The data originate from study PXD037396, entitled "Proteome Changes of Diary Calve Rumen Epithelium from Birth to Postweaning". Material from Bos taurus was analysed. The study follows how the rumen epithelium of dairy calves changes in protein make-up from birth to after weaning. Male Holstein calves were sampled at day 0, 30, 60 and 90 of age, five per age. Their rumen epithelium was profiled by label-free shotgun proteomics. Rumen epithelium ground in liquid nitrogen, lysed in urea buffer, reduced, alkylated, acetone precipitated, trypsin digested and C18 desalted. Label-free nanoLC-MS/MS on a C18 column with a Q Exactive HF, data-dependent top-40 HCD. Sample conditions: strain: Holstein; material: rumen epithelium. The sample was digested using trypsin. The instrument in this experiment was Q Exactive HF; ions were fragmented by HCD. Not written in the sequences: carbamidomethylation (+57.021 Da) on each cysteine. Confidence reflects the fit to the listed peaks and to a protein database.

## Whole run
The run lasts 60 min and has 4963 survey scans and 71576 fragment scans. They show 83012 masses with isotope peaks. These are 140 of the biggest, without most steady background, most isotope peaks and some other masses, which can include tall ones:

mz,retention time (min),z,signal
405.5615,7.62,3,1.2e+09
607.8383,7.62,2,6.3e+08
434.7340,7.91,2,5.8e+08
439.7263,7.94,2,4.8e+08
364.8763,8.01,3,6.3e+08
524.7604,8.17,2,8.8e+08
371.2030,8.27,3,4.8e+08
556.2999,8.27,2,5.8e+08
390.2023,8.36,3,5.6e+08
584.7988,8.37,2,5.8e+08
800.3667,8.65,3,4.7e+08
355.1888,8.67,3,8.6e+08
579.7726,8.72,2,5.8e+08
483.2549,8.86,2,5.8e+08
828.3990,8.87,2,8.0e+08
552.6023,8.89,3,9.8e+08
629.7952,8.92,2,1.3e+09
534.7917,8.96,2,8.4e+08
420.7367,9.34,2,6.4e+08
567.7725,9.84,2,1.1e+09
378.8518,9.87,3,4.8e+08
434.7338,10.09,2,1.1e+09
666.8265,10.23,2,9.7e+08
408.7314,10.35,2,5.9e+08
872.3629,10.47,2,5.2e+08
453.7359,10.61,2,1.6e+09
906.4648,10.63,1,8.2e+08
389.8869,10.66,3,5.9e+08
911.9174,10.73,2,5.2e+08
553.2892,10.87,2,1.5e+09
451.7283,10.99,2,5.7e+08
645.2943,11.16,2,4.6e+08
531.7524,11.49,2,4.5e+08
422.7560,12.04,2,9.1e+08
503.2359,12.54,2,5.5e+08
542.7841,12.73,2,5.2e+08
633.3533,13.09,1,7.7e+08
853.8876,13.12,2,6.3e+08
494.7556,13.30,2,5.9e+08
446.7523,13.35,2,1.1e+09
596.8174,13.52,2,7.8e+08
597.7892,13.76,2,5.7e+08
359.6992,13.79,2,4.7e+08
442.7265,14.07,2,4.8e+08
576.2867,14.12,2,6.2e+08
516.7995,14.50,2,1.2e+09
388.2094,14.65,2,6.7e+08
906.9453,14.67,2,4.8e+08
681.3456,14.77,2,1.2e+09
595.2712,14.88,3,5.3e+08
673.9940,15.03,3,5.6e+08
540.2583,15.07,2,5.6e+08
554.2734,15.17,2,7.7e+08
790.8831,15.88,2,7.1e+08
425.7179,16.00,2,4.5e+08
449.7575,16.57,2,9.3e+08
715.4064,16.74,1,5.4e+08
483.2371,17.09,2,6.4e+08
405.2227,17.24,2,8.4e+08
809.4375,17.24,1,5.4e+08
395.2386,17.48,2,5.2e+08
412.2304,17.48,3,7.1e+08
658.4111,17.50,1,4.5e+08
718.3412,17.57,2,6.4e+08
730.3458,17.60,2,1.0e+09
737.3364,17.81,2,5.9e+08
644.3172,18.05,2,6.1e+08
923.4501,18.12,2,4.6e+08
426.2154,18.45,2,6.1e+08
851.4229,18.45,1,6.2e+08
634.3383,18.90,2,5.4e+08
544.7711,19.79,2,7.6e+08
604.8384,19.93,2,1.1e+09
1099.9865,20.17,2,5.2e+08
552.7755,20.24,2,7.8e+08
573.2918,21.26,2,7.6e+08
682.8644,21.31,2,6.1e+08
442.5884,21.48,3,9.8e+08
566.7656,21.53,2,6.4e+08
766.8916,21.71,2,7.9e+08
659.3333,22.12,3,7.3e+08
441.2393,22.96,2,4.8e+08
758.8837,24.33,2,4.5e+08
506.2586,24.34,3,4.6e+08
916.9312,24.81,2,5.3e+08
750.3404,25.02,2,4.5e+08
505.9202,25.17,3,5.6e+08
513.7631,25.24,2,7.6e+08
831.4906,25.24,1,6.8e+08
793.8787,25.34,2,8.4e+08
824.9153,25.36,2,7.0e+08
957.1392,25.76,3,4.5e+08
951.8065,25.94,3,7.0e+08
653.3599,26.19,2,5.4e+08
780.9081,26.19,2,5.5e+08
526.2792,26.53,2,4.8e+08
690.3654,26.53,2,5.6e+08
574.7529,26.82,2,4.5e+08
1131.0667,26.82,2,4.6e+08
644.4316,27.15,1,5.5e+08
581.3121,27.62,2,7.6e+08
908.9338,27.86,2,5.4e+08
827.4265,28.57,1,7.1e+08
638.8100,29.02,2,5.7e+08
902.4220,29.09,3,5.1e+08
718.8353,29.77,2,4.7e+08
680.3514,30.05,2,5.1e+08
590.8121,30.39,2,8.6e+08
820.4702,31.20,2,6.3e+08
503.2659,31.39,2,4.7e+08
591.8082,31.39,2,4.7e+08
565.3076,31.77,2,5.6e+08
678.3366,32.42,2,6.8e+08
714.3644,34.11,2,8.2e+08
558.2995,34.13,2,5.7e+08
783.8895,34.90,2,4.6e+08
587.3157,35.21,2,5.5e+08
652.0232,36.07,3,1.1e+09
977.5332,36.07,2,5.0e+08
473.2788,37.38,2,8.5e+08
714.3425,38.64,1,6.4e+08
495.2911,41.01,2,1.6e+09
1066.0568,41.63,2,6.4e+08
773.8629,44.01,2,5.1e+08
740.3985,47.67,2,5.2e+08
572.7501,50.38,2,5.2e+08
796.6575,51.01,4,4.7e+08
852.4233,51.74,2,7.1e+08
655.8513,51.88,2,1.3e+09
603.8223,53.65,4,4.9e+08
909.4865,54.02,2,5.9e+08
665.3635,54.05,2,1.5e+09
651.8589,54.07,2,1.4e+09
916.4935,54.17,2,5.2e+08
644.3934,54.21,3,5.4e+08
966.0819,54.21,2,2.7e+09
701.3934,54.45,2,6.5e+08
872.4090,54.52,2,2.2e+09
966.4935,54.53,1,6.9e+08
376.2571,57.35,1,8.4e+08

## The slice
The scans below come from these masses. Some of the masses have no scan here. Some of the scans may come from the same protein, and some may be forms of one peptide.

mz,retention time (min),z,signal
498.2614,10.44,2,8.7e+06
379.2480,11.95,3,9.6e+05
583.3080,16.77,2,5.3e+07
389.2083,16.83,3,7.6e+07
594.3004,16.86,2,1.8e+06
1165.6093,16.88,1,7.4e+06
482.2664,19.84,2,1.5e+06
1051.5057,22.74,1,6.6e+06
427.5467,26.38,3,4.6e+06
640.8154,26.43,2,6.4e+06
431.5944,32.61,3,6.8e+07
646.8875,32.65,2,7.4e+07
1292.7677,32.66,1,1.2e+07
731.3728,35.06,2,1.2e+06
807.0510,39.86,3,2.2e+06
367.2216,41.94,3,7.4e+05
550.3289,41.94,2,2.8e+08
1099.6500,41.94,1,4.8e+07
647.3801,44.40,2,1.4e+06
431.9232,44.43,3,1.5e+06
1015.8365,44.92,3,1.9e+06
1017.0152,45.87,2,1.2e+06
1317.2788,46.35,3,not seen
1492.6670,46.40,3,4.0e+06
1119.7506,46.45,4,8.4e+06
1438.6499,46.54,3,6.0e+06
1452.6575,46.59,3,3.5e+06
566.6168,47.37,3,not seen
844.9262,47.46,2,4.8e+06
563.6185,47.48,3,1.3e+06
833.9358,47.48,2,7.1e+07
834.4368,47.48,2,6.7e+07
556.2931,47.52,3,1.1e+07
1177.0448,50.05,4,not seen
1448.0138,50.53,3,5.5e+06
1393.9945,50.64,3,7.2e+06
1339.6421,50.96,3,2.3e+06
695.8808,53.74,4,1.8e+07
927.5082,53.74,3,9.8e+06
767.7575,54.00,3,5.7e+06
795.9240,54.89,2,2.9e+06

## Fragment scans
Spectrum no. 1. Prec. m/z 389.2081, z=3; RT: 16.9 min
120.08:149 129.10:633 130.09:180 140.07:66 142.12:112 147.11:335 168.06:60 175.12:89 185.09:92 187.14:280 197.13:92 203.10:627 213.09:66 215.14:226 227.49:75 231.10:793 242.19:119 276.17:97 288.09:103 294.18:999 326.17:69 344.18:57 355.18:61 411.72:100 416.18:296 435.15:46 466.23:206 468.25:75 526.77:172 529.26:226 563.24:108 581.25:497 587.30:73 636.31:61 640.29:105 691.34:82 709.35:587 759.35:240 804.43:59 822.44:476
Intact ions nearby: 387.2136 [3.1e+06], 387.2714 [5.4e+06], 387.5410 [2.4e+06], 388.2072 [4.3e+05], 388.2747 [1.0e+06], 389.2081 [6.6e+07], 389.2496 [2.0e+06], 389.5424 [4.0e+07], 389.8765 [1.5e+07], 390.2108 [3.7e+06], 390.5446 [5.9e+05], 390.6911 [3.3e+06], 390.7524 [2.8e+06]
Suggested sequence: ITEIKDGDFK (confidence 0.99)
Fragment assignments: 294.18 is y2; 231.10 is int TE; 129.10 is y1-H2O; 203.10 is int TE-CO; 709.35 is y6; 581.25 is y5; 822.44 is y7; 147.11 is y1; 416.18 is int KDGD; 187.14 is a2; 215.14 is b2; 466.23 is y4; 130.09 is y1-NH3; 526.77 is y9++; 120.08 is imm F; 242.19 is int IK; 563.24 is y5-H2O; 288.09 is int DGD; 411.72 is y7++; 276.17 is y2-H2O; 197.13 is b2-H2O; 691.34 is y6-H2O; 326.17 is b3-H2O; 213.09 is int TE-H2O; 355.18 is y6++; 804.43 is y7-H2O; 344.18 is b3; 435.15 is int DGDF

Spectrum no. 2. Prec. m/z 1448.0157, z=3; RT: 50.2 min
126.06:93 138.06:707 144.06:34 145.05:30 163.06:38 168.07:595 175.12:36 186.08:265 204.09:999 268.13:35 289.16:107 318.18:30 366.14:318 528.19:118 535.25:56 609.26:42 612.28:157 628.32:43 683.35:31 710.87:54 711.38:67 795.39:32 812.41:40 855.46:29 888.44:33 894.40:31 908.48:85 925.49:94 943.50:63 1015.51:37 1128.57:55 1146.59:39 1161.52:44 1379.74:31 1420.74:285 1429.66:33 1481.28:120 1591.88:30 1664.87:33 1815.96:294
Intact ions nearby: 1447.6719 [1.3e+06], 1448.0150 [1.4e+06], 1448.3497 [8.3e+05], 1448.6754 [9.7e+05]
Suggested sequence: IADTN(HexNAc3Hex6)ITTIPQGLPPSLTELHLDGNK picked at isotope +2 (confidence 0.90)
Fragment assignments: 204.09 is HexNAc; 138.06 is HexNAc fragment; 168.07 is HexNAc-2H2O; 366.14 is HexHexNAc; 1815.96 is y17; 1420.74 is y13; 186.08 is HexNAc-H2O; 1481.28 is Y1++; 528.19 is Hex2HexNAc; 925.49 is y8; 908.48 is y17++; 711.38 is b7-H2O; 943.50 is b9; 710.87 is y13++; 628.32 is b6; 812.41 is b8-H2O; 144.06 is HexNAc fragment; 1379.74 is Y0++; 683.35 is y6; 318.18 is y3

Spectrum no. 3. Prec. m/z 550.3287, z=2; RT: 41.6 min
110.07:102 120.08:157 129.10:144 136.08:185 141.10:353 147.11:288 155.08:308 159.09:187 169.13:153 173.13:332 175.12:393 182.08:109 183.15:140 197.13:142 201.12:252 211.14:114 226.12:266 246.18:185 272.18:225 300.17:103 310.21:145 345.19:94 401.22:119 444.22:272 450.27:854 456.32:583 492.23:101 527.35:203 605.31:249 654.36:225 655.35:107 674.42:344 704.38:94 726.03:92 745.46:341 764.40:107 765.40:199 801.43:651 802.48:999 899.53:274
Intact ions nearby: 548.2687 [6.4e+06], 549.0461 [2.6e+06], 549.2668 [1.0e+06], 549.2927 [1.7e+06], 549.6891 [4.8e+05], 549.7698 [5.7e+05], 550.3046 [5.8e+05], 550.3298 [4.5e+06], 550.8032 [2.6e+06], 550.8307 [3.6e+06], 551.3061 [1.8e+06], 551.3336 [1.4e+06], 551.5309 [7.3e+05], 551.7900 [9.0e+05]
Suggested sequence: ISPGAFAPLVK (confidence 0.99)
Fragment assignments: 802.48 is y8; 450.27 is y9++; 456.32 is y4; 674.42 is y6; 745.46 is y7; 173.13 is a2; 155.08 is int PG; 147.11 is y1; 899.53 is y9; 444.22 is int PGAFA; 226.12 is int PGA; 201.12 is b2; 527.35 is y5; 246.18 is y2; 120.08 is imm F; 310.21 is int PLV; 129.10 is y1-H2O; 183.15 is int PL-CO; 211.14 is int PL

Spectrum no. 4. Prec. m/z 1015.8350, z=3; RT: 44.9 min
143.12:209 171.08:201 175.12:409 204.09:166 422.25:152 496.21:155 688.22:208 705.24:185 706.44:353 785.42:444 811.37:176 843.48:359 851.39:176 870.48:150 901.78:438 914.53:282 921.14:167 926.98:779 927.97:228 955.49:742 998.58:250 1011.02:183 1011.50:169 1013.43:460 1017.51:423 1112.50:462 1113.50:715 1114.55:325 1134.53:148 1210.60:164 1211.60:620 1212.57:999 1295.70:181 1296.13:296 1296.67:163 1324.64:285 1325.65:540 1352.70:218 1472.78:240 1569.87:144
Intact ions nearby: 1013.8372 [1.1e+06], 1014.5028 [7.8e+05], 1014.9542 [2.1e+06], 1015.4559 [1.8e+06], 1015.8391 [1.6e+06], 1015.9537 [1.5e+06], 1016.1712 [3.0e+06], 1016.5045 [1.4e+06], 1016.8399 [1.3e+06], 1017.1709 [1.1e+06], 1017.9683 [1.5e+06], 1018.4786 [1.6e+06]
Suggested sequence: GLDGP(ox)P(ox)GPDGLQGP(ox)P(ox)GPP(ox)GTSSIAHGFLITR (confidence 0.25); else GLDGPP(ox)GP(ox)DGLQGP(ox)P(ox)GPP(ox)GTSSIAHGFLITR (confidence 0.05)
The site of the modification is ambiguous.
Fragment assignments, assuming the first: 926.98 is y18++; 955.49 is y19++; 785.42 is y15++; 175.12 is y1; 843.48 is y7; 706.44 is y6; 914.53 is y8; 1472.78 is y14; 143.12 is a2; 1011.02 is y20-NH3++; 1210.60 is y24++; 422.25 is y7++

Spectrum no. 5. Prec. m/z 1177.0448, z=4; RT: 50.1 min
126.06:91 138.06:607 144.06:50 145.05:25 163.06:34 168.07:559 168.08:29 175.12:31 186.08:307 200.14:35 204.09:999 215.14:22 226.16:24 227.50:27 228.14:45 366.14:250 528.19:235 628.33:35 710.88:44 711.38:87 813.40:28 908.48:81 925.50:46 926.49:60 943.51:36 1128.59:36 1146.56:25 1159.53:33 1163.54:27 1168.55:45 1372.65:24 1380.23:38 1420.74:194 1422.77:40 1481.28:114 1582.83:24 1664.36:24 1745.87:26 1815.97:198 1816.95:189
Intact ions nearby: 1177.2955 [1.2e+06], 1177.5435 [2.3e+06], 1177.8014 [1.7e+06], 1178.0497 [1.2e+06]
Suggested sequence: no confident match

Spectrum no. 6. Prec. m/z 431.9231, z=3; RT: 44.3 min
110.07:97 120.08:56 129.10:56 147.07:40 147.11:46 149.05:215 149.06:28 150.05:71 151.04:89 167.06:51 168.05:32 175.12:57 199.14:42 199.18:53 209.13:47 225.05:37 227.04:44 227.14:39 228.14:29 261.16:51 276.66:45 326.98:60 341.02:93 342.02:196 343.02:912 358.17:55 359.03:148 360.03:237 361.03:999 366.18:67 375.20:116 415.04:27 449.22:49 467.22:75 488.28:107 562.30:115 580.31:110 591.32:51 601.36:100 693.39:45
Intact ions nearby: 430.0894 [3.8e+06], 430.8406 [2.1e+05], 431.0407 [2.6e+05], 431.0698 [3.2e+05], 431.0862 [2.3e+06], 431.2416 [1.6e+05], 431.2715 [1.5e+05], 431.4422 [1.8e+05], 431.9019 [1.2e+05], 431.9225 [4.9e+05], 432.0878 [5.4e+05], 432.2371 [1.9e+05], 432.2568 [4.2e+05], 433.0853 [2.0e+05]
Suggested sequence: N(deam)LHTLILINNK (confidence 0.95)
Fragment assignments: 375.20 is y3; 562.30 is b5-H2O; 580.31 is b5; 488.28 is y4; 601.36 is y5; 110.07 is imm H; 467.22 is b4; 366.18 is b3; 129.10 is y1-H2O; 358.17 is y3-NH3; 261.16 is y2; 449.22 is b4-H2O; 147.11 is y1; 693.39 is b6

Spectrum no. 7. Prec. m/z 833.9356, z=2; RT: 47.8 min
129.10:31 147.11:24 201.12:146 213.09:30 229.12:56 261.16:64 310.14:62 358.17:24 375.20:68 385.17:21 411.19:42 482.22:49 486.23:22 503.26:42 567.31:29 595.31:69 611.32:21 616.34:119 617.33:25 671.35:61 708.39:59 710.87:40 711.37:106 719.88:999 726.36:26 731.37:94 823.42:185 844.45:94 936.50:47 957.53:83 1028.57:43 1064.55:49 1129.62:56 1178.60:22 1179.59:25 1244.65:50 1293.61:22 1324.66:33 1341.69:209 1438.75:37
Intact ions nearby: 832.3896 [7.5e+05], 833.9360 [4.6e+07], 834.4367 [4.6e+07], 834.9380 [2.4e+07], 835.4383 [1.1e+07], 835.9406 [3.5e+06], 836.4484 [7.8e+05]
Suggested sequence: DLPPDTALLDLQNNK (confidence 0.99)
Fragment assignments: 719.88 is y13++; 1341.69 is y12; 823.42 is b8; 201.12 is a2; 616.34 is y5; 711.37 is y13-NH3++; 844.45 is y7; 731.37 is y6; 957.53 is y8; 595.31 is int PPDTAL; 375.20 is y3; 261.16 is y2; 310.14 is int PPD; 671.35 is y12++; 1129.62 is y10; 229.12 is b2; 1244.65 is y11; 482.22 is int PPDTA; 936.50 is b9; 1028.57 is y9; 411.19 is int PPDT; 503.26 is y4; 710.87 is y13-H2O++; 1438.75 is y13; 1324.66 is y12-NH3; 129.10 is y1-H2O; 213.09 is int PD; 147.11 is y1; 358.17 is y3-NH3; 486.23 is y4-NH3; 385.17 is int PDTA

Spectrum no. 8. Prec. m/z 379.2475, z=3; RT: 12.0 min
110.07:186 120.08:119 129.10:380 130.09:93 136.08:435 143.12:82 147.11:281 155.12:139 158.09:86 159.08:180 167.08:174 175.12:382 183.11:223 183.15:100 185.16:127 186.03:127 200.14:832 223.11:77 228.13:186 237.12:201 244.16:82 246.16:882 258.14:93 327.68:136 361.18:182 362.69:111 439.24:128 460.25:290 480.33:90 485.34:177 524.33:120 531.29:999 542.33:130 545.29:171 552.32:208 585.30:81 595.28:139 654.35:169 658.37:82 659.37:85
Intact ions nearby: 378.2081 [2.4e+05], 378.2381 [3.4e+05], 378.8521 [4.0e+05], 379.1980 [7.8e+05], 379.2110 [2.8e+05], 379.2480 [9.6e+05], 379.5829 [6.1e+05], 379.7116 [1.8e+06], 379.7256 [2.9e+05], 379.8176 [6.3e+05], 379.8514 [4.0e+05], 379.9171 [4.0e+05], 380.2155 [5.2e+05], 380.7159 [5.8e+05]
Suggested sequence: RQPGLVPLKK (confidence 0.90)
Fragment assignments: 129.10 is y1-H2O; 147.11 is y1; 552.32 is b5; 485.34 is y4; 439.24 is b4; 524.33 is a5; 130.09 is y1-NH3

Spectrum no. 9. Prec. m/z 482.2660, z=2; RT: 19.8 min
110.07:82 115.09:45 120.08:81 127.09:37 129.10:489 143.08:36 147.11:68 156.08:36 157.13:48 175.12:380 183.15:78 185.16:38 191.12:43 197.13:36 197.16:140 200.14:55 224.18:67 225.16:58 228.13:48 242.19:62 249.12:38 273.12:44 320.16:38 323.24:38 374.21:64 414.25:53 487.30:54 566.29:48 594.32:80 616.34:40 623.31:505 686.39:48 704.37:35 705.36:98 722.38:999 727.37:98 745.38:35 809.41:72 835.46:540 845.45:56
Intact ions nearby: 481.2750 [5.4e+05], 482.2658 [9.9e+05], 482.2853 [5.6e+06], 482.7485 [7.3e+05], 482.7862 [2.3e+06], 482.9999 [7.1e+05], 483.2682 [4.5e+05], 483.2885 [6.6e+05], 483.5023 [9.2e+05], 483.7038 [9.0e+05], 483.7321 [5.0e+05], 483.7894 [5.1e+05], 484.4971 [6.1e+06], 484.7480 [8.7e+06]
Suggested sequence: AAVQLGNYK (confidence 0.98)
Fragment assignments: 722.38 is y6; 129.10 is y1-H2O; 705.36 is y6-NH3; 594.32 is y5; 147.11 is y1; 115.09 is a2; 143.08 is b2

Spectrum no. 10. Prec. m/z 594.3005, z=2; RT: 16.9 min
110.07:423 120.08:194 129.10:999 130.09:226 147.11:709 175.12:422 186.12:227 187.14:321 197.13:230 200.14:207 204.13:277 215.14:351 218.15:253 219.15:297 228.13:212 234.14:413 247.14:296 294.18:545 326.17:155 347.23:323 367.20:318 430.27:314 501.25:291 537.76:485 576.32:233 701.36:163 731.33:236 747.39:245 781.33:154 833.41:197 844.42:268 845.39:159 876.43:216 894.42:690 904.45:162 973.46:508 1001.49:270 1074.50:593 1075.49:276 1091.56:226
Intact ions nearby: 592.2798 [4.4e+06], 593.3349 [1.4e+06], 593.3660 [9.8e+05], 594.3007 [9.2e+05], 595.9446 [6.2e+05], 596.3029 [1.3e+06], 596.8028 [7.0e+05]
Compared with scan 1, the neutral mass is about 21.98 Da heavier. Recurring here: that scan's b2, y1 and y2. Moved by the same mass, divided by the ion's charge: scan 1's y6 to 731.33, y7 to 844.42, y9++ to 537.76.
Suggested sequence: ITEIKDGDFK with a sodium ion in place of a proton (+21.982 Da); the site is not settled (confidence 0.90)
Fragment assignments: 129.10 is y1-H2O; 147.11 is y1; 894.42 is b8; 1074.50 is y9; 294.18 is y2; 973.46 is y8; 537.76 is y9++; 215.14 is b2; 187.14 is a2; 844.42 is y7; 731.33 is y6; 197.13 is b2-H2O; 130.09 is y1-NH3; 120.08 is imm F; 326.17 is b3-H2O

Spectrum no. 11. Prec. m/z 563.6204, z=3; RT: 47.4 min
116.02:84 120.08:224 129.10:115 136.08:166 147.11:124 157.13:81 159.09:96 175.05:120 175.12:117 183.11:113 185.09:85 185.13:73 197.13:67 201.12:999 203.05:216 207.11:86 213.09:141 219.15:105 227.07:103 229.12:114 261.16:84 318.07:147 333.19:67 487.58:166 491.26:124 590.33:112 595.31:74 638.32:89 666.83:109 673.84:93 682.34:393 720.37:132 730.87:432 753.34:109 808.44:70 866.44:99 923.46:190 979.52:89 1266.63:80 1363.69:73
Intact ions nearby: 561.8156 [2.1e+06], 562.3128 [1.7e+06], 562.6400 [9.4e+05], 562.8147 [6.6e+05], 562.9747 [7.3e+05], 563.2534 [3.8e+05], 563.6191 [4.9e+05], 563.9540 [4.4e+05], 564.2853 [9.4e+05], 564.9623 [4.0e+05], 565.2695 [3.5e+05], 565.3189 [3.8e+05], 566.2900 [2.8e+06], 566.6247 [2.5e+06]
Against scan 7, this peptide measures about 21.98 Da heavier. Shared peaks include scan 7's b2, y1 and y2. Moved by the same mass, divided by the ion's charge: that scan's y7 to 866.44, y8 to 979.52, y11 to 1266.63, y12 to 1363.69, y12++ to 682.34.
Suggested sequence: DLPPDTALLDLQNNK and a sodium ion in place of a proton (+21.982 Da), position not fixed by the fragments (confidence 0.90)
Fragment assignments: 201.12 is a2; 730.87 is y13++; 682.34 is y12++; 487.58 is y13+++; 213.09 is int PD; 147.11 is y1; 129.10 is y1-H2O; 229.12 is b2; 866.44 is y7; 979.52 is y8; 185.09 is int PD-CO; 261.16 is y2; 157.13 is int AL-CO; 1266.63 is y11; 595.31 is int PPDTAL; 185.13 is int AL; 1363.69 is y12

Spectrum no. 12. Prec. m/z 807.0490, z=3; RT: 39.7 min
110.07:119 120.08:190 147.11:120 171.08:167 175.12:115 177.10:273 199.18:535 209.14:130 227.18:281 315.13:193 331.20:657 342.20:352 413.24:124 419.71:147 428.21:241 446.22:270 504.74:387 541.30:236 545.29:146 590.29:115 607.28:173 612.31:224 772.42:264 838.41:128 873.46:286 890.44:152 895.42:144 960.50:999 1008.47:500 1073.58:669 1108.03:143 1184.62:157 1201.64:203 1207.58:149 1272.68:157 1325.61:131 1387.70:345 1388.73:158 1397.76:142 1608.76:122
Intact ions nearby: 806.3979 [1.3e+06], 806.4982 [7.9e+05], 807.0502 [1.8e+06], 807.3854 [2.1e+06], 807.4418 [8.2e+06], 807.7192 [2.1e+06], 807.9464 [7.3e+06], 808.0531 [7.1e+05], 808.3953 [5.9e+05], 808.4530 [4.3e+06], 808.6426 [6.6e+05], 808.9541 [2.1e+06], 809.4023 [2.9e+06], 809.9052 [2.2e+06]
Suggested sequence: GFP(ox)GLEGHP(ox)GLP(ox)GFP(ox)GPEGP(ox)P(ox)GPR (confidence 0.20); else GFP(ox)GLEGHP(ox)GLP(ox)GFP(ox)GPEGPP(ox)GP(ox)R (confidence 0.20)
The site of the modification is ambiguous.
Fragment assignments, assuming the first: 1008.47 is y10; 504.74 is y10++; 177.10 is a2; 612.31 is y6; 120.08 is imm F; 607.28 is int P(ox)GLEGH; 1207.58 is b12; 419.71 is y8++; 895.42 is y9; 1108.03 is y22++; 1325.61 is y13; 838.41 is y8; 1608.76 is y16; 110.07 is imm H; 175.12 is y1

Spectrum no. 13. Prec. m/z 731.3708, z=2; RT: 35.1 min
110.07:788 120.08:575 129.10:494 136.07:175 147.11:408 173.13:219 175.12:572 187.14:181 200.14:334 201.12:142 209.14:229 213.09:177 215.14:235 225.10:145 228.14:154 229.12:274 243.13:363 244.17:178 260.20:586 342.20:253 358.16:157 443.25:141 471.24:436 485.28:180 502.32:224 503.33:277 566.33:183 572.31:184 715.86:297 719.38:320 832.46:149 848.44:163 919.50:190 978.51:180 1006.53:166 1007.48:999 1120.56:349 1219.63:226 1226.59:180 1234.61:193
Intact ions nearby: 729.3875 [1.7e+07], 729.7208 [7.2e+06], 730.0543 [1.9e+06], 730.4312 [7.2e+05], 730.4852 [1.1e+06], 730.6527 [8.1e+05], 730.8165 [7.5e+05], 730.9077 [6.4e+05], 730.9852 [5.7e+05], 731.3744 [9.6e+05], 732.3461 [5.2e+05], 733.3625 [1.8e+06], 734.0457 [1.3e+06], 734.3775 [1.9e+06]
Suggested sequence: NLNNSSLFSPVNR (confidence 0.99)
Fragment assignments: 120.08 is imm F; 175.12 is y1; 1120.56 is y10; 200.14 is a2; 719.38 is y6; 1234.61 is y11; 919.50 is y8; 572.31 is y5; 485.28 is y4; 1006.53 is y9; 228.14 is b2; 832.46 is y7

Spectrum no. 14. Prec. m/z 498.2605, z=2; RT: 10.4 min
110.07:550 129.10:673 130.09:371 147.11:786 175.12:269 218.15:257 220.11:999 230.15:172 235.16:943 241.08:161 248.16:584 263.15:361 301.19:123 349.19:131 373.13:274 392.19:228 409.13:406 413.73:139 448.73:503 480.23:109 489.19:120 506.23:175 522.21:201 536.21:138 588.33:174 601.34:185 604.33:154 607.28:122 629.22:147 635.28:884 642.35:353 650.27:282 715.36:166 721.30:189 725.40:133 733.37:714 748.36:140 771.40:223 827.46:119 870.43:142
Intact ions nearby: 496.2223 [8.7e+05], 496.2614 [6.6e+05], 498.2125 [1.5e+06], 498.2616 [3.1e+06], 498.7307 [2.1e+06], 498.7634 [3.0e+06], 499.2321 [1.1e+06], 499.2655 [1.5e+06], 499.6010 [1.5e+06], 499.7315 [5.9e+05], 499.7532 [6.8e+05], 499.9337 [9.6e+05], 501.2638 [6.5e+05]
Suggested sequence: (+26)-VHENEITK (confidence 0.85)
Fragment assignments: 235.16 is a2; 635.28 is b5; 147.11 is y1; 733.37 is y6; 129.10 is y1-H2O; 248.16 is y2; 110.07 is imm H; 130.09 is y1-NH3; 263.15 is b2; 373.13 is int ENE; 392.19 is b3; 506.23 is b4; 230.15 is y2-H2O; 715.36 is y6-H2O; 604.33 is y5; 870.43 is y7; 748.36 is b6; 607.28 is a5

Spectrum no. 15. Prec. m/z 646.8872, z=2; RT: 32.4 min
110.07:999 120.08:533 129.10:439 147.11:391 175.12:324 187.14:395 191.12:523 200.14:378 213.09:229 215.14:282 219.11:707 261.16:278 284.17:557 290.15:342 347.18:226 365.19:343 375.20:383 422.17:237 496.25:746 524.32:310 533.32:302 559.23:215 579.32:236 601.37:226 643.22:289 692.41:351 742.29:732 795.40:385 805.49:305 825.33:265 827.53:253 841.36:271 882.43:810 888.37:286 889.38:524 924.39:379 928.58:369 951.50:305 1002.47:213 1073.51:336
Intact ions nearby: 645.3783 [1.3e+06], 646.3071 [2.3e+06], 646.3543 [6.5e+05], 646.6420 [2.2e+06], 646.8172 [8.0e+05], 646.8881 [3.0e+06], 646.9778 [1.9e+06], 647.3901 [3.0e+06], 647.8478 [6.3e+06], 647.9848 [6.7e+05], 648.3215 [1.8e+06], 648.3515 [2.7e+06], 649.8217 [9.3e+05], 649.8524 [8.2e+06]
Against scan 6, the neutral mass is about 0.99 Da lighter. Shared peaks include that scan's y1, y2, y3 and y5. Shifted by that mass: that scan's b3 to 365.19, b5 to 579.32, b6 to 692.41.
Suggested sequence: NLHTLILINNK (confidence 0.99)
Fragment assignments: 110.07 is imm H; 129.10 is y1-H2O; 147.11 is y1; 375.20 is y3; 200.14 is a2; 928.58 is y8; 692.41 is b6; 365.19 is b3; 524.32 is y9-H2O++; 805.49 is b7; 533.32 is y9++; 261.16 is y2; 827.53 is y7; 579.32 is b5; 601.37 is y5; 347.18 is b3-H2O
Probable co-eluting peptide: VPGDEDEVTISGLEPDHK/3 at m/z 646.31, with 284.17 is y2; 496.25 is y4; 742.29 is b7; 795.40 is y7; 841.36 is b8; 882.43 is y8

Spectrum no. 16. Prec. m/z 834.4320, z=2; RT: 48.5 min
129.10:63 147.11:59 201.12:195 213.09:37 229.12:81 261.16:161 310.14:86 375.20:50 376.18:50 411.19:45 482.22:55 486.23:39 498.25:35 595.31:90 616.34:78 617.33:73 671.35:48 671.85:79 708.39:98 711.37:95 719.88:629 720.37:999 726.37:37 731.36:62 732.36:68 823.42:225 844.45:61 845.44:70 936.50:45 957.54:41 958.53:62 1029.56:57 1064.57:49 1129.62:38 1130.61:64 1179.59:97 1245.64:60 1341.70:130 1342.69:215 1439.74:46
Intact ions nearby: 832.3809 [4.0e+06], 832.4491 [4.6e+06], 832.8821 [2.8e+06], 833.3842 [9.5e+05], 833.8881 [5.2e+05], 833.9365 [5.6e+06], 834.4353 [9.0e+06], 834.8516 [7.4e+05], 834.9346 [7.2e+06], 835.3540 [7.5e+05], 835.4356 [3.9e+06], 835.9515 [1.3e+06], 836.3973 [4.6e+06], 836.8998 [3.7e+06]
Against scan 7, this peptide measures about 0.99 Da heavier. The peaks in common include scan 7's b2, b8, b9, y1 and y2. Moved by the same mass: scan 7's y3 to 376.18, y5 to 617.33, y6 to 732.36, y7 to 845.44, y9 to 1029.56.
Suggested sequence: DLPPDTALLDLQN(deam)NK (confidence 0.90)
Fragment assignments: 720.37 is y13++; 823.42 is b8; 1342.69 is y12; 201.12 is a2; 261.16 is y2; 711.37 is y13-H2O++; 595.31 is int PPDTAL; 310.14 is int PPD; 229.12 is b2; 671.85 is y12++; 617.33 is y5; 845.44 is y7; 732.36 is y6; 1130.61 is y10; 129.10 is y1-H2O; 1245.64 is y11; 147.11 is y1; 1029.56 is y9; 376.18 is y3; 1439.74 is y13; 936.50 is b9; 411.19 is int PPDT; 213.09 is int PD; 498.25 is int PDTAL

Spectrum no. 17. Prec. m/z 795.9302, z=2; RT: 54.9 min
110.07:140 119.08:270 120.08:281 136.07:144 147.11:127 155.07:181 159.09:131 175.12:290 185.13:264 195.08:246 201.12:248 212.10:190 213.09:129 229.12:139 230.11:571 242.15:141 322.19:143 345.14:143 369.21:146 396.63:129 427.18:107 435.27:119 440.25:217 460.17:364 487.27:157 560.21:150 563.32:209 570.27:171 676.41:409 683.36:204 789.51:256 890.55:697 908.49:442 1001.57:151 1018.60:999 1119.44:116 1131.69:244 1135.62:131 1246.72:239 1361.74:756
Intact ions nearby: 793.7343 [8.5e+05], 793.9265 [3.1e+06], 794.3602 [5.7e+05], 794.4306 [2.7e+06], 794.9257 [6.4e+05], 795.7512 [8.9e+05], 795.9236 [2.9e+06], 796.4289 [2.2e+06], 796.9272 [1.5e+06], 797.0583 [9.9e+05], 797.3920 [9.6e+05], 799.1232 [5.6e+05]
Suggested sequence: TQDDIQTILQLFR (confidence 0.99)
Fragment assignments: 1018.60 is y8; 1361.74 is y11; 890.55 is y7; 230.11 is b2; 676.41 is y5; 460.17 is b4; 175.12 is y1; 120.08 is imm F; 789.51 is y6; 1131.69 is y9; 1246.72 is y10; 563.32 is y4; 212.10 is b2-H2O; 1001.57 is y8-NH3; 322.19 is y2; 345.14 is b3; 213.09 is b2-NH3; 435.27 is y3

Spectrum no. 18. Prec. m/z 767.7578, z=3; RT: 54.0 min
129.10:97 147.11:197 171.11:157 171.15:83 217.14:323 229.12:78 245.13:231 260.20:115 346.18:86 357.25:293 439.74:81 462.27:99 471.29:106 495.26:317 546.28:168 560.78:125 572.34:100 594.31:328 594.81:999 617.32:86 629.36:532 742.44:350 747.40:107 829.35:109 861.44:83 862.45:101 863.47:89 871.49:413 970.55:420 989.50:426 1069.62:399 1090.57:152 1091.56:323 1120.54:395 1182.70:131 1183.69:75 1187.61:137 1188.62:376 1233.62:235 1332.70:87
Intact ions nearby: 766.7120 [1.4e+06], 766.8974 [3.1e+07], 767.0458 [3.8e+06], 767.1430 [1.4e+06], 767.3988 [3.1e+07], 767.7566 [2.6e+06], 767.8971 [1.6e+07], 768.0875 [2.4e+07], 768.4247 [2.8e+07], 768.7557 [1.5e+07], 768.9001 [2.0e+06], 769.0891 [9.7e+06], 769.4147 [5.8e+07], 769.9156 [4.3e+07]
Suggested sequence: KSVFNGLNQMIVVELGTNPLK (confidence 0.99)
Fragment assignments: 629.36 is y6; 970.55 is y9; 871.49 is y8; 1069.62 is y10; 742.44 is y7; 357.25 is y3; 147.11 is y1; 1182.70 is y11; 260.20 is y2; 471.29 is y4; 572.34 is y5; 462.27 is b4; 129.10 is y1-H2O; 863.47 is y16++

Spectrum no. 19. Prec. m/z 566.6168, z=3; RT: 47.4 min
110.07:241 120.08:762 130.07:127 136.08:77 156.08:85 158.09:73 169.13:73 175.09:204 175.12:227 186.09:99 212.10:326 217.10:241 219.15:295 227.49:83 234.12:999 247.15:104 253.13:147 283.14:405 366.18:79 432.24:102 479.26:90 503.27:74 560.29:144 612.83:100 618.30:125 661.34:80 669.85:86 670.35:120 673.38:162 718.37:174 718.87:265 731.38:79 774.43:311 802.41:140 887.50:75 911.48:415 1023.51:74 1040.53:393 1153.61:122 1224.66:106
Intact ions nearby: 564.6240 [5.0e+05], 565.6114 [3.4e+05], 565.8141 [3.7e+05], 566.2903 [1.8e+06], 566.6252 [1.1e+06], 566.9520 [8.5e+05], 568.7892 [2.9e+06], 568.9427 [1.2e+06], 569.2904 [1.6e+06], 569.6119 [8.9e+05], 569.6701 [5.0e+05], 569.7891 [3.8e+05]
Suggested sequence: VFTSDAFQALDLHPH (confidence 0.95)
Fragment assignments: 120.08 is imm F; 219.15 is a2; 110.07 is imm H; 253.13 is y2; 802.41 is y7; 618.30 is y5; 247.15 is b2; 479.26 is int LDLH; 156.08 is y1; 731.38 is y6; 366.18 is int DLH; 503.27 is y4

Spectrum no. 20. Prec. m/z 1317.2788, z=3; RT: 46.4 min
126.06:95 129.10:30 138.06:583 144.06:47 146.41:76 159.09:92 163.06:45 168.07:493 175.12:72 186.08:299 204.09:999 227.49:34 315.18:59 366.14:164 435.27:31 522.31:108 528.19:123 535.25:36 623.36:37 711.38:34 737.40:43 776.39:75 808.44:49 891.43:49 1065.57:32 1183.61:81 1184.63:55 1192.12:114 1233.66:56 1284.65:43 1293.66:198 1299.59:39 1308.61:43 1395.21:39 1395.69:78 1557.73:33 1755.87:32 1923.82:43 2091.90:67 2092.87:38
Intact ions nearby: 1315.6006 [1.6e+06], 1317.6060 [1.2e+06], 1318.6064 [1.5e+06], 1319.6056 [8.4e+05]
Suggested sequence: LGLSFNSISAVDNGSLANTPHLR carrying about 1566 Da of N-glycan of unsettled composition, taking the precursor as the M+1 isotope peak (confidence 0.90)
Fragment assignments: 204.09 is HexNAc; 138.06 is HexNAc fragment; 168.07 is HexNAc-2H2O; 186.08 is HexNAc-H2O; 1293.66 is Y1++; 366.14 is HexHexNAc; 528.19 is Hex2HexNAc; 1192.12 is Y0++; 522.31 is y4; 776.39 is y15++; 175.12 is y1; 808.44 is y7; 144.06 is HexNAc fragment; 737.40 is y6; 623.36 is y5; 1065.57 is y10

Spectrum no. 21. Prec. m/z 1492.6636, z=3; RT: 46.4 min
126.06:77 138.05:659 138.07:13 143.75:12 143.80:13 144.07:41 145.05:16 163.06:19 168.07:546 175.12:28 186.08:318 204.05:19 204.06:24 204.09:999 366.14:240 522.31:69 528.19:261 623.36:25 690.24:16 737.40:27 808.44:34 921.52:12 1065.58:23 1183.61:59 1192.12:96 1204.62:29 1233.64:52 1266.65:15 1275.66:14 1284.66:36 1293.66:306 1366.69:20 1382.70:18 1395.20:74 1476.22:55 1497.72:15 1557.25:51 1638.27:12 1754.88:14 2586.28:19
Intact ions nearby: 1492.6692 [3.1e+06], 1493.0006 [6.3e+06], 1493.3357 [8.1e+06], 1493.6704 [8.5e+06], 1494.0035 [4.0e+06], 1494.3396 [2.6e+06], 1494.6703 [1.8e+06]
Suggested sequence: LGLSFNSISAVDN(HexNAc4Hex7Fuc1)GSLANTPHLR (confidence 0.90)
Fragment assignments: 204.09 is HexNAc; 138.05 is HexNAc fragment; 168.07 is HexNAc-2H2O; 186.08 is HexNAc-H2O; 1293.66 is Y1++; 528.19 is Hex2HexNAc; 366.14 is HexHexNAc; 1192.12 is Y0++; 1395.20 is Y2++; 522.31 is y4; 1476.22 is Y3++; 1557.25 is Y4++; 144.07 is HexNAc fragment; 808.44 is y7; 1204.62 is b12; 175.12 is y1; 737.40 is y6; 623.36 is y5; 1065.58 is y10; 1366.69 is Y1+Fuc++; 1638.27 is Y5++; 921.52 is y8

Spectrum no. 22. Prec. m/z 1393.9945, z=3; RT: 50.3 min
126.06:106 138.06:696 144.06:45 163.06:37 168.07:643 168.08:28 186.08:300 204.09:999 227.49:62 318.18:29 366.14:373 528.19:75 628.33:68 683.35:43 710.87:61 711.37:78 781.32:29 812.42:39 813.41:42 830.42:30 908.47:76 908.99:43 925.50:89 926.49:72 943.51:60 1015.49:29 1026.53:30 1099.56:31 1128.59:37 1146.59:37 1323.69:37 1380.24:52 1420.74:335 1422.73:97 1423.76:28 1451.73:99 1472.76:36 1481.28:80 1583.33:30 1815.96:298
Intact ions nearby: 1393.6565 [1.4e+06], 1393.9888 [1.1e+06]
Suggested sequence: no peptide assigned

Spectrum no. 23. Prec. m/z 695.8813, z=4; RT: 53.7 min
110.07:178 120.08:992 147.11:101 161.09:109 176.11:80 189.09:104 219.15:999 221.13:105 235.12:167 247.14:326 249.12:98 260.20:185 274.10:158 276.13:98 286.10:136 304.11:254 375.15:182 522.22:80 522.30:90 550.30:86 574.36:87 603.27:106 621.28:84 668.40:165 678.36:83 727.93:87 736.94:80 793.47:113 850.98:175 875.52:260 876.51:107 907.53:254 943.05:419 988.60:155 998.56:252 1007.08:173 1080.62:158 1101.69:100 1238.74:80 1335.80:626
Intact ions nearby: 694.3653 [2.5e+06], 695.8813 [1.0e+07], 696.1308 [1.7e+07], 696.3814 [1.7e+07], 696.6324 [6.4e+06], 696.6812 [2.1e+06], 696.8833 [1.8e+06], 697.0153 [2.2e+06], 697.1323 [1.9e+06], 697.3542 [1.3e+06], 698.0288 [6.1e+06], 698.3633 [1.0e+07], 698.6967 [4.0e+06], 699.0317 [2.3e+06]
Against scan 19, this peptide measures about 1082.67 Da heavier. The peaks in common include scan 19's b2. Moved by the same mass: that scan's y1 to 1238.74 (y11 here), y2 to 1335.80 (y12 here).
Suggested sequence: VFTSDAFQALDLHPHLISTINTVLK (confidence 0.99)
Fragment assignments: 219.15 is a2; 120.08 is imm F; 1335.80 is y12; 943.05 is y17++; 247.14 is b2; 875.52 is y8; 907.53 is y16++; 304.11 is int TSD; 998.56 is y18-NH3++; 260.20 is y2; 375.15 is int TSDA; 110.07 is imm H; 850.98 is y15++; 1007.08 is y18++; 235.12 is int HP; 668.40 is y12++; 274.10 is int SDA; 1080.62 is y19++; 988.60 is y9; 286.10 is int TSD-H2O; 793.47 is y14++; 161.09 is int TS-CO; 603.27 is b6-H2O; 221.13 is int FT-CO; 189.09 is int TS; 147.11 is y1; 1101.69 is y10; 249.12 is int FT; 276.13 is int FQ; 727.93 is y13-H2O++; 574.36 is y5; 621.28 is b6; 736.94 is y13++; 1238.74 is y11

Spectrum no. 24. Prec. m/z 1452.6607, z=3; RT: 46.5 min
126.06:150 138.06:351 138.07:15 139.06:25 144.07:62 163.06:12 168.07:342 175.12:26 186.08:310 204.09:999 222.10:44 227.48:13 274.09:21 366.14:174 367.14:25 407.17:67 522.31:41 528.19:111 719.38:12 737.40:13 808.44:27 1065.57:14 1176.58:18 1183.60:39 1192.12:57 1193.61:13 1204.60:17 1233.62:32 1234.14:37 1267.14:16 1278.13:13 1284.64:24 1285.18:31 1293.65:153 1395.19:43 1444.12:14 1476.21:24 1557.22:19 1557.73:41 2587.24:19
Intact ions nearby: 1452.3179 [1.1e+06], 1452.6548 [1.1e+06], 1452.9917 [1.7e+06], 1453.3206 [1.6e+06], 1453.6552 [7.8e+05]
Suggested sequence: LGLSFNSISAVDNGSLANTPHLR, glycosylated (about 1972 Da of glycan, composition uncertain), taking the precursor as the M+1 isotope peak (confidence 0.90)
Fragment assignments: 204.09 is HexNAc; 138.06 is HexNAc fragment; 168.07 is HexNAc-2H2O; 186.08 is HexNAc-H2O; 366.14 is HexHexNAc; 1293.65 is Y1++; 528.19 is Hex2HexNAc; 144.07 is HexNAc fragment; 1192.12 is Y0++; 1395.19 is Y2++; 1557.73 is Y4++ 13C; 522.31 is y4; 808.44 is y7; 175.12 is y1; 139.06 is HexNAc fragment 13C; 1476.21 is Y3++; 1557.22 is Y4++; 1204.60 is b12; 1065.57 is y10; 737.40 is y6; 719.38 is b7

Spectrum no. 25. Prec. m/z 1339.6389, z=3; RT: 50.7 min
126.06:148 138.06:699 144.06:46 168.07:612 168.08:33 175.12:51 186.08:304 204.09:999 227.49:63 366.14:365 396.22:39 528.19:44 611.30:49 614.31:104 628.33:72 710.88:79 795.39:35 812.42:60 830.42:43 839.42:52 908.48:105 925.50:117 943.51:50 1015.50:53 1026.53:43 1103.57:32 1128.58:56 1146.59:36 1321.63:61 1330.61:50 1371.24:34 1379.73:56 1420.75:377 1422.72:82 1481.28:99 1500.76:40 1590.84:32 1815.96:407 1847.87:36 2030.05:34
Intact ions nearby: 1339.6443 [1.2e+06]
Suggested sequence: IADTN(HexNAc3Hex4)ITTIPQGLPPSLTELHLDGNK picked at isotope +1 (confidence 0.90)
Fragment assignments: 204.09 is HexNAc; 138.06 is HexNAc fragment; 168.07 is HexNAc-2H2O; 1815.96 is y17; 1420.75 is y13; 366.14 is HexHexNAc; 186.08 is HexNAc-H2O; 925.50 is b9-H2O; 908.48 is y17++; 1481.28 is Y1++; 710.88 is y13++; 628.33 is b6; 812.42 is b8-H2O; 1379.73 is Y0++; 943.51 is b9; 611.30 is b6-NH3; 144.06 is HexNAc fragment; 528.19 is Hex2HexNAc; 1026.53 is y9; 830.42 is b8; 396.22 is int IPQG; 1590.84 is y15

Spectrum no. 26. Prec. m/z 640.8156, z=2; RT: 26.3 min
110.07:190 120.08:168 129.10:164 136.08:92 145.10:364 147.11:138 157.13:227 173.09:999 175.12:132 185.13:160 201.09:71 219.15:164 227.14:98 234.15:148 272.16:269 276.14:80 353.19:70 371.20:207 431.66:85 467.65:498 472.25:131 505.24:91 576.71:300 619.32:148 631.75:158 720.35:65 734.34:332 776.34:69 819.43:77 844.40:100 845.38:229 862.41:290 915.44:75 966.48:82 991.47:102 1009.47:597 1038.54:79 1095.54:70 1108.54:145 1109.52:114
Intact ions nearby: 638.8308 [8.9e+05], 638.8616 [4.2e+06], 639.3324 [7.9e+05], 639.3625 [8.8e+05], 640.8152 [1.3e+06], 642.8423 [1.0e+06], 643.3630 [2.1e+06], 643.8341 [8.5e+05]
Suggested sequence: TAVFQDFTHSK (confidence 0.99)
Fragment assignments: 173.09 is b2; 1009.47 is y8; 145.10 is a2; 734.34 is y6; 862.41 is y7; 272.16 is b3; 845.38 is y7-NH3; 371.20 is y3; 110.07 is imm H; 120.08 is imm F; 129.10 is y1-H2O; 619.32 is y5; 234.15 is y2; 1108.54 is y9; 147.11 is y1; 472.25 is y4; 991.47 is y8-H2O; 844.40 is y7-H2O; 505.24 is y8++; 276.14 is int FQ; 353.19 is y3-H2O

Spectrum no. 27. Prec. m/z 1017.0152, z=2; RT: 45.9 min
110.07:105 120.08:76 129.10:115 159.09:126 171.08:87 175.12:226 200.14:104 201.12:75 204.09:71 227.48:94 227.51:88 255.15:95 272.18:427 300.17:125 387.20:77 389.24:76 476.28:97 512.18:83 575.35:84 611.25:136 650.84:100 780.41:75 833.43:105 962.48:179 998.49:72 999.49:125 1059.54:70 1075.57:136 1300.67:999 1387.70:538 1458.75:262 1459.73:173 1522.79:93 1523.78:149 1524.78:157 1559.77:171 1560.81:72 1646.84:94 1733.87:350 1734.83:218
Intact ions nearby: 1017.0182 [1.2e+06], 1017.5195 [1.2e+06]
Suggested sequence: WLSSTASPQIEEEVSLTR (confidence 0.99)
Fragment assignments: 1300.67 is y11; 1387.70 is y12; 272.18 is a2; 1733.87 is y16; 1458.75 is y13; 175.12 is y1; 962.48 is y8; 1559.77 is y14; 1075.57 is y9; 159.09 is imm W; 300.17 is b2; 833.43 is y7; 650.84 is y11++; 476.28 is y4; 1646.84 is y15; 575.35 is y5; 387.20 is b3; 201.12 is int LS; 780.41 is y14++

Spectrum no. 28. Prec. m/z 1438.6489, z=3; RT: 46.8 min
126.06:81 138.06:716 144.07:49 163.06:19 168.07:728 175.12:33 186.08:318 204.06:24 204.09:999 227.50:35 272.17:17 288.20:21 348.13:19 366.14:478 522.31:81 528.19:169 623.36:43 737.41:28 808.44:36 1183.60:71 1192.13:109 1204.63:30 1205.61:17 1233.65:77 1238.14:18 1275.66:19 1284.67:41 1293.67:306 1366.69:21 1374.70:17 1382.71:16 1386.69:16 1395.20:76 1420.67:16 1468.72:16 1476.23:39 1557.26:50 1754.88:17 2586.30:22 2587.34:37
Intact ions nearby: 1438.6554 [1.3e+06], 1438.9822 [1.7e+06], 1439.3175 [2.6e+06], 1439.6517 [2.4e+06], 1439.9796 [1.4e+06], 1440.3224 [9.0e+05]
Suggested sequence: LGLSFNSISAVDN(HexNAc4Hex6Fuc1)GSLANTPHLR (confidence 0.90)
Fragment assignments: 204.09 is HexNAc; 168.07 is HexNAc-2H2O; 138.06 is HexNAc fragment; 366.14 is HexHexNAc; 186.08 is HexNAc-H2O; 1293.67 is Y1++; 528.19 is Hex2HexNAc; 1192.13 is Y0++; 522.31 is y4; 1395.20 is Y2++; 1557.26 is Y4++; 144.07 is HexNAc fragment; 623.36 is y5; 1476.23 is Y3++; 808.44 is y7; 175.12 is y1; 1204.63 is b12; 737.41 is y6; 2586.30 is Y1; 1366.69 is Y1+Fuc++; 288.20 is y2

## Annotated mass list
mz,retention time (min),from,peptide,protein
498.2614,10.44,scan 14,(+26)-VHENEITK,DCN
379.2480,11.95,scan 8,RQPGLVPLKK,NUP98
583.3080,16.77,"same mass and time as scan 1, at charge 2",ITEIKDGDFK,DCN
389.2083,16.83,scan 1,ITEIKDGDFK,DCN
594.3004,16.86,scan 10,"ITEIKDGDFK and a sodium ion in place of a proton (+21.982 Da), position not fixed by the fragments",DCN
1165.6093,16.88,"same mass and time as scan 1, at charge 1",ITEIKDGDFK,DCN
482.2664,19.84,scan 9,AAVQLGNYK,DCN
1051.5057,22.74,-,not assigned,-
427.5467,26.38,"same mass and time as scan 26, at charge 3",TAVFQDFTHSK,DDX31
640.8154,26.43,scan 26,TAVFQDFTHSK,DDX31
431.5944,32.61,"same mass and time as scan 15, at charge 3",NLHTLILINNK,DCN
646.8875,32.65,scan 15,NLHTLILINNK,DCN
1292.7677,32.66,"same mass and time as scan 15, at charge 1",NLHTLILINNK,DCN
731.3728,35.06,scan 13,NLNNSSLFSPVNR,NUP98
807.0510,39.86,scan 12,GFP(ox)GLEGHP(ox)GLP(ox)GFP(ox)GPEGP(ox)P(ox)GPR (only a guess),"COL4A5, if the peptide is right"
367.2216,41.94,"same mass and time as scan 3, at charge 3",ISPGAFAPLVK,DCN
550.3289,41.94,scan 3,ISPGAFAPLVK,DCN
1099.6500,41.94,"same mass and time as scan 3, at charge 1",ISPGAFAPLVK,DCN
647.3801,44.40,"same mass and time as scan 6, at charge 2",N(deam)LHTLILINNK,DCN
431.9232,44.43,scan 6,N(deam)LHTLILINNK,DCN
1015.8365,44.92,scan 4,GLDGP(ox)P(ox)GPDGLQGP(ox)P(ox)GPP(ox)GTSSIAHGFLITR (only a guess),"COL4A5, if the peptide is right"
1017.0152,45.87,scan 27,WLSSTASPQIEEEVSLTR,NUP98
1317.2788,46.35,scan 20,"LGLSFNSISAVDNGSLANTPHLR with an N-glycan of about 1566 Da, composition not settled, taking the precursor as the M+1 isotope peak",DCN
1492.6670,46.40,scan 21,LGLSFNSISAVDN(HexNAc4Hex7Fuc1)GSLANTPHLR,DCN
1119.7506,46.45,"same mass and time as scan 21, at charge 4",LGLSFNSISAVDN(HexNAc4Hex7Fuc1)GSLANTPHLR,DCN
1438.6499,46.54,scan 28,LGLSFNSISAVDN(HexNAc4Hex6Fuc1)GSLANTPHLR,DCN
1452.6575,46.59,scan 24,"LGLSFNSISAVDNGSLANTPHLR with an N-glycan of about 1972 Da, composition not settled, taking the precursor as the M+1 isotope peak",DCN
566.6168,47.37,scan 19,VFTSDAFQALDLHPH,DDX31
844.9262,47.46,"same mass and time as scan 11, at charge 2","DLPPDTALLDLQNNK, carrying a sodium ion in place of a proton (+21.982 Da) at an undetermined site",DCN
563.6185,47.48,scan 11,DLPPDTALLDLQNNK with a sodium ion in place of a proton (+21.982 Da); the site is not settled,DCN
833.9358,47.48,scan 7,DLPPDTALLDLQNNK,DCN
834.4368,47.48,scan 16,DLPPDTALLDLQN(deam)NK,DCN
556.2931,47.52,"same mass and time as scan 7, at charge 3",DLPPDTALLDLQNNK,DCN
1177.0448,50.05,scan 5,not assigned,-
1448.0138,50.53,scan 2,IADTN(HexNAc3Hex6)ITTIPQGLPPSLTELHLDGNK picked at isotope +2,DCN
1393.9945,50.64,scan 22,not assigned,-
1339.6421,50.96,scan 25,IADTN(HexNAc3Hex4)ITTIPQGLPPSLTELHLDGNK picked at isotope +1,DCN
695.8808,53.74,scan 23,VFTSDAFQALDLHPHLISTINTVLK,DDX31
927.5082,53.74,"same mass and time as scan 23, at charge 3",VFTSDAFQALDLHPHLISTINTVLK,DDX31
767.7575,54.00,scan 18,KSVFNGLNQMIVVELGTNPLK,DCN
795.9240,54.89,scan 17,TQDDIQTILQLFR,KANK2

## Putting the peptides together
- Scans 1, 2, 3, 6, 7, 9, 10, 11, 14, 15, 16, 18, 20, 21, 24, 25 and 28: 9 peptides of Decorin (DCN, P21793). These scans cover residues 79-103, 107-117, 121-131, 158-165, 168-188, 208-233, 251-273 and 352-360 of its 360 residues.
- Scans 8, 13 and 27: 3 peptides of Nuclear pore complex protein Nup98-Nup96 (NUP98, E1BCV4). These scans cover residues 586-598, 1095-1104 and 1291-1308 of its 1799 residues.
- Scans 19, 23 and 26: 3 peptides of ATP-dependent RNA helicase (DDX31, A0AAA9RRF7). These scans cover residues 128-152 and 470-480 of its 736 residues.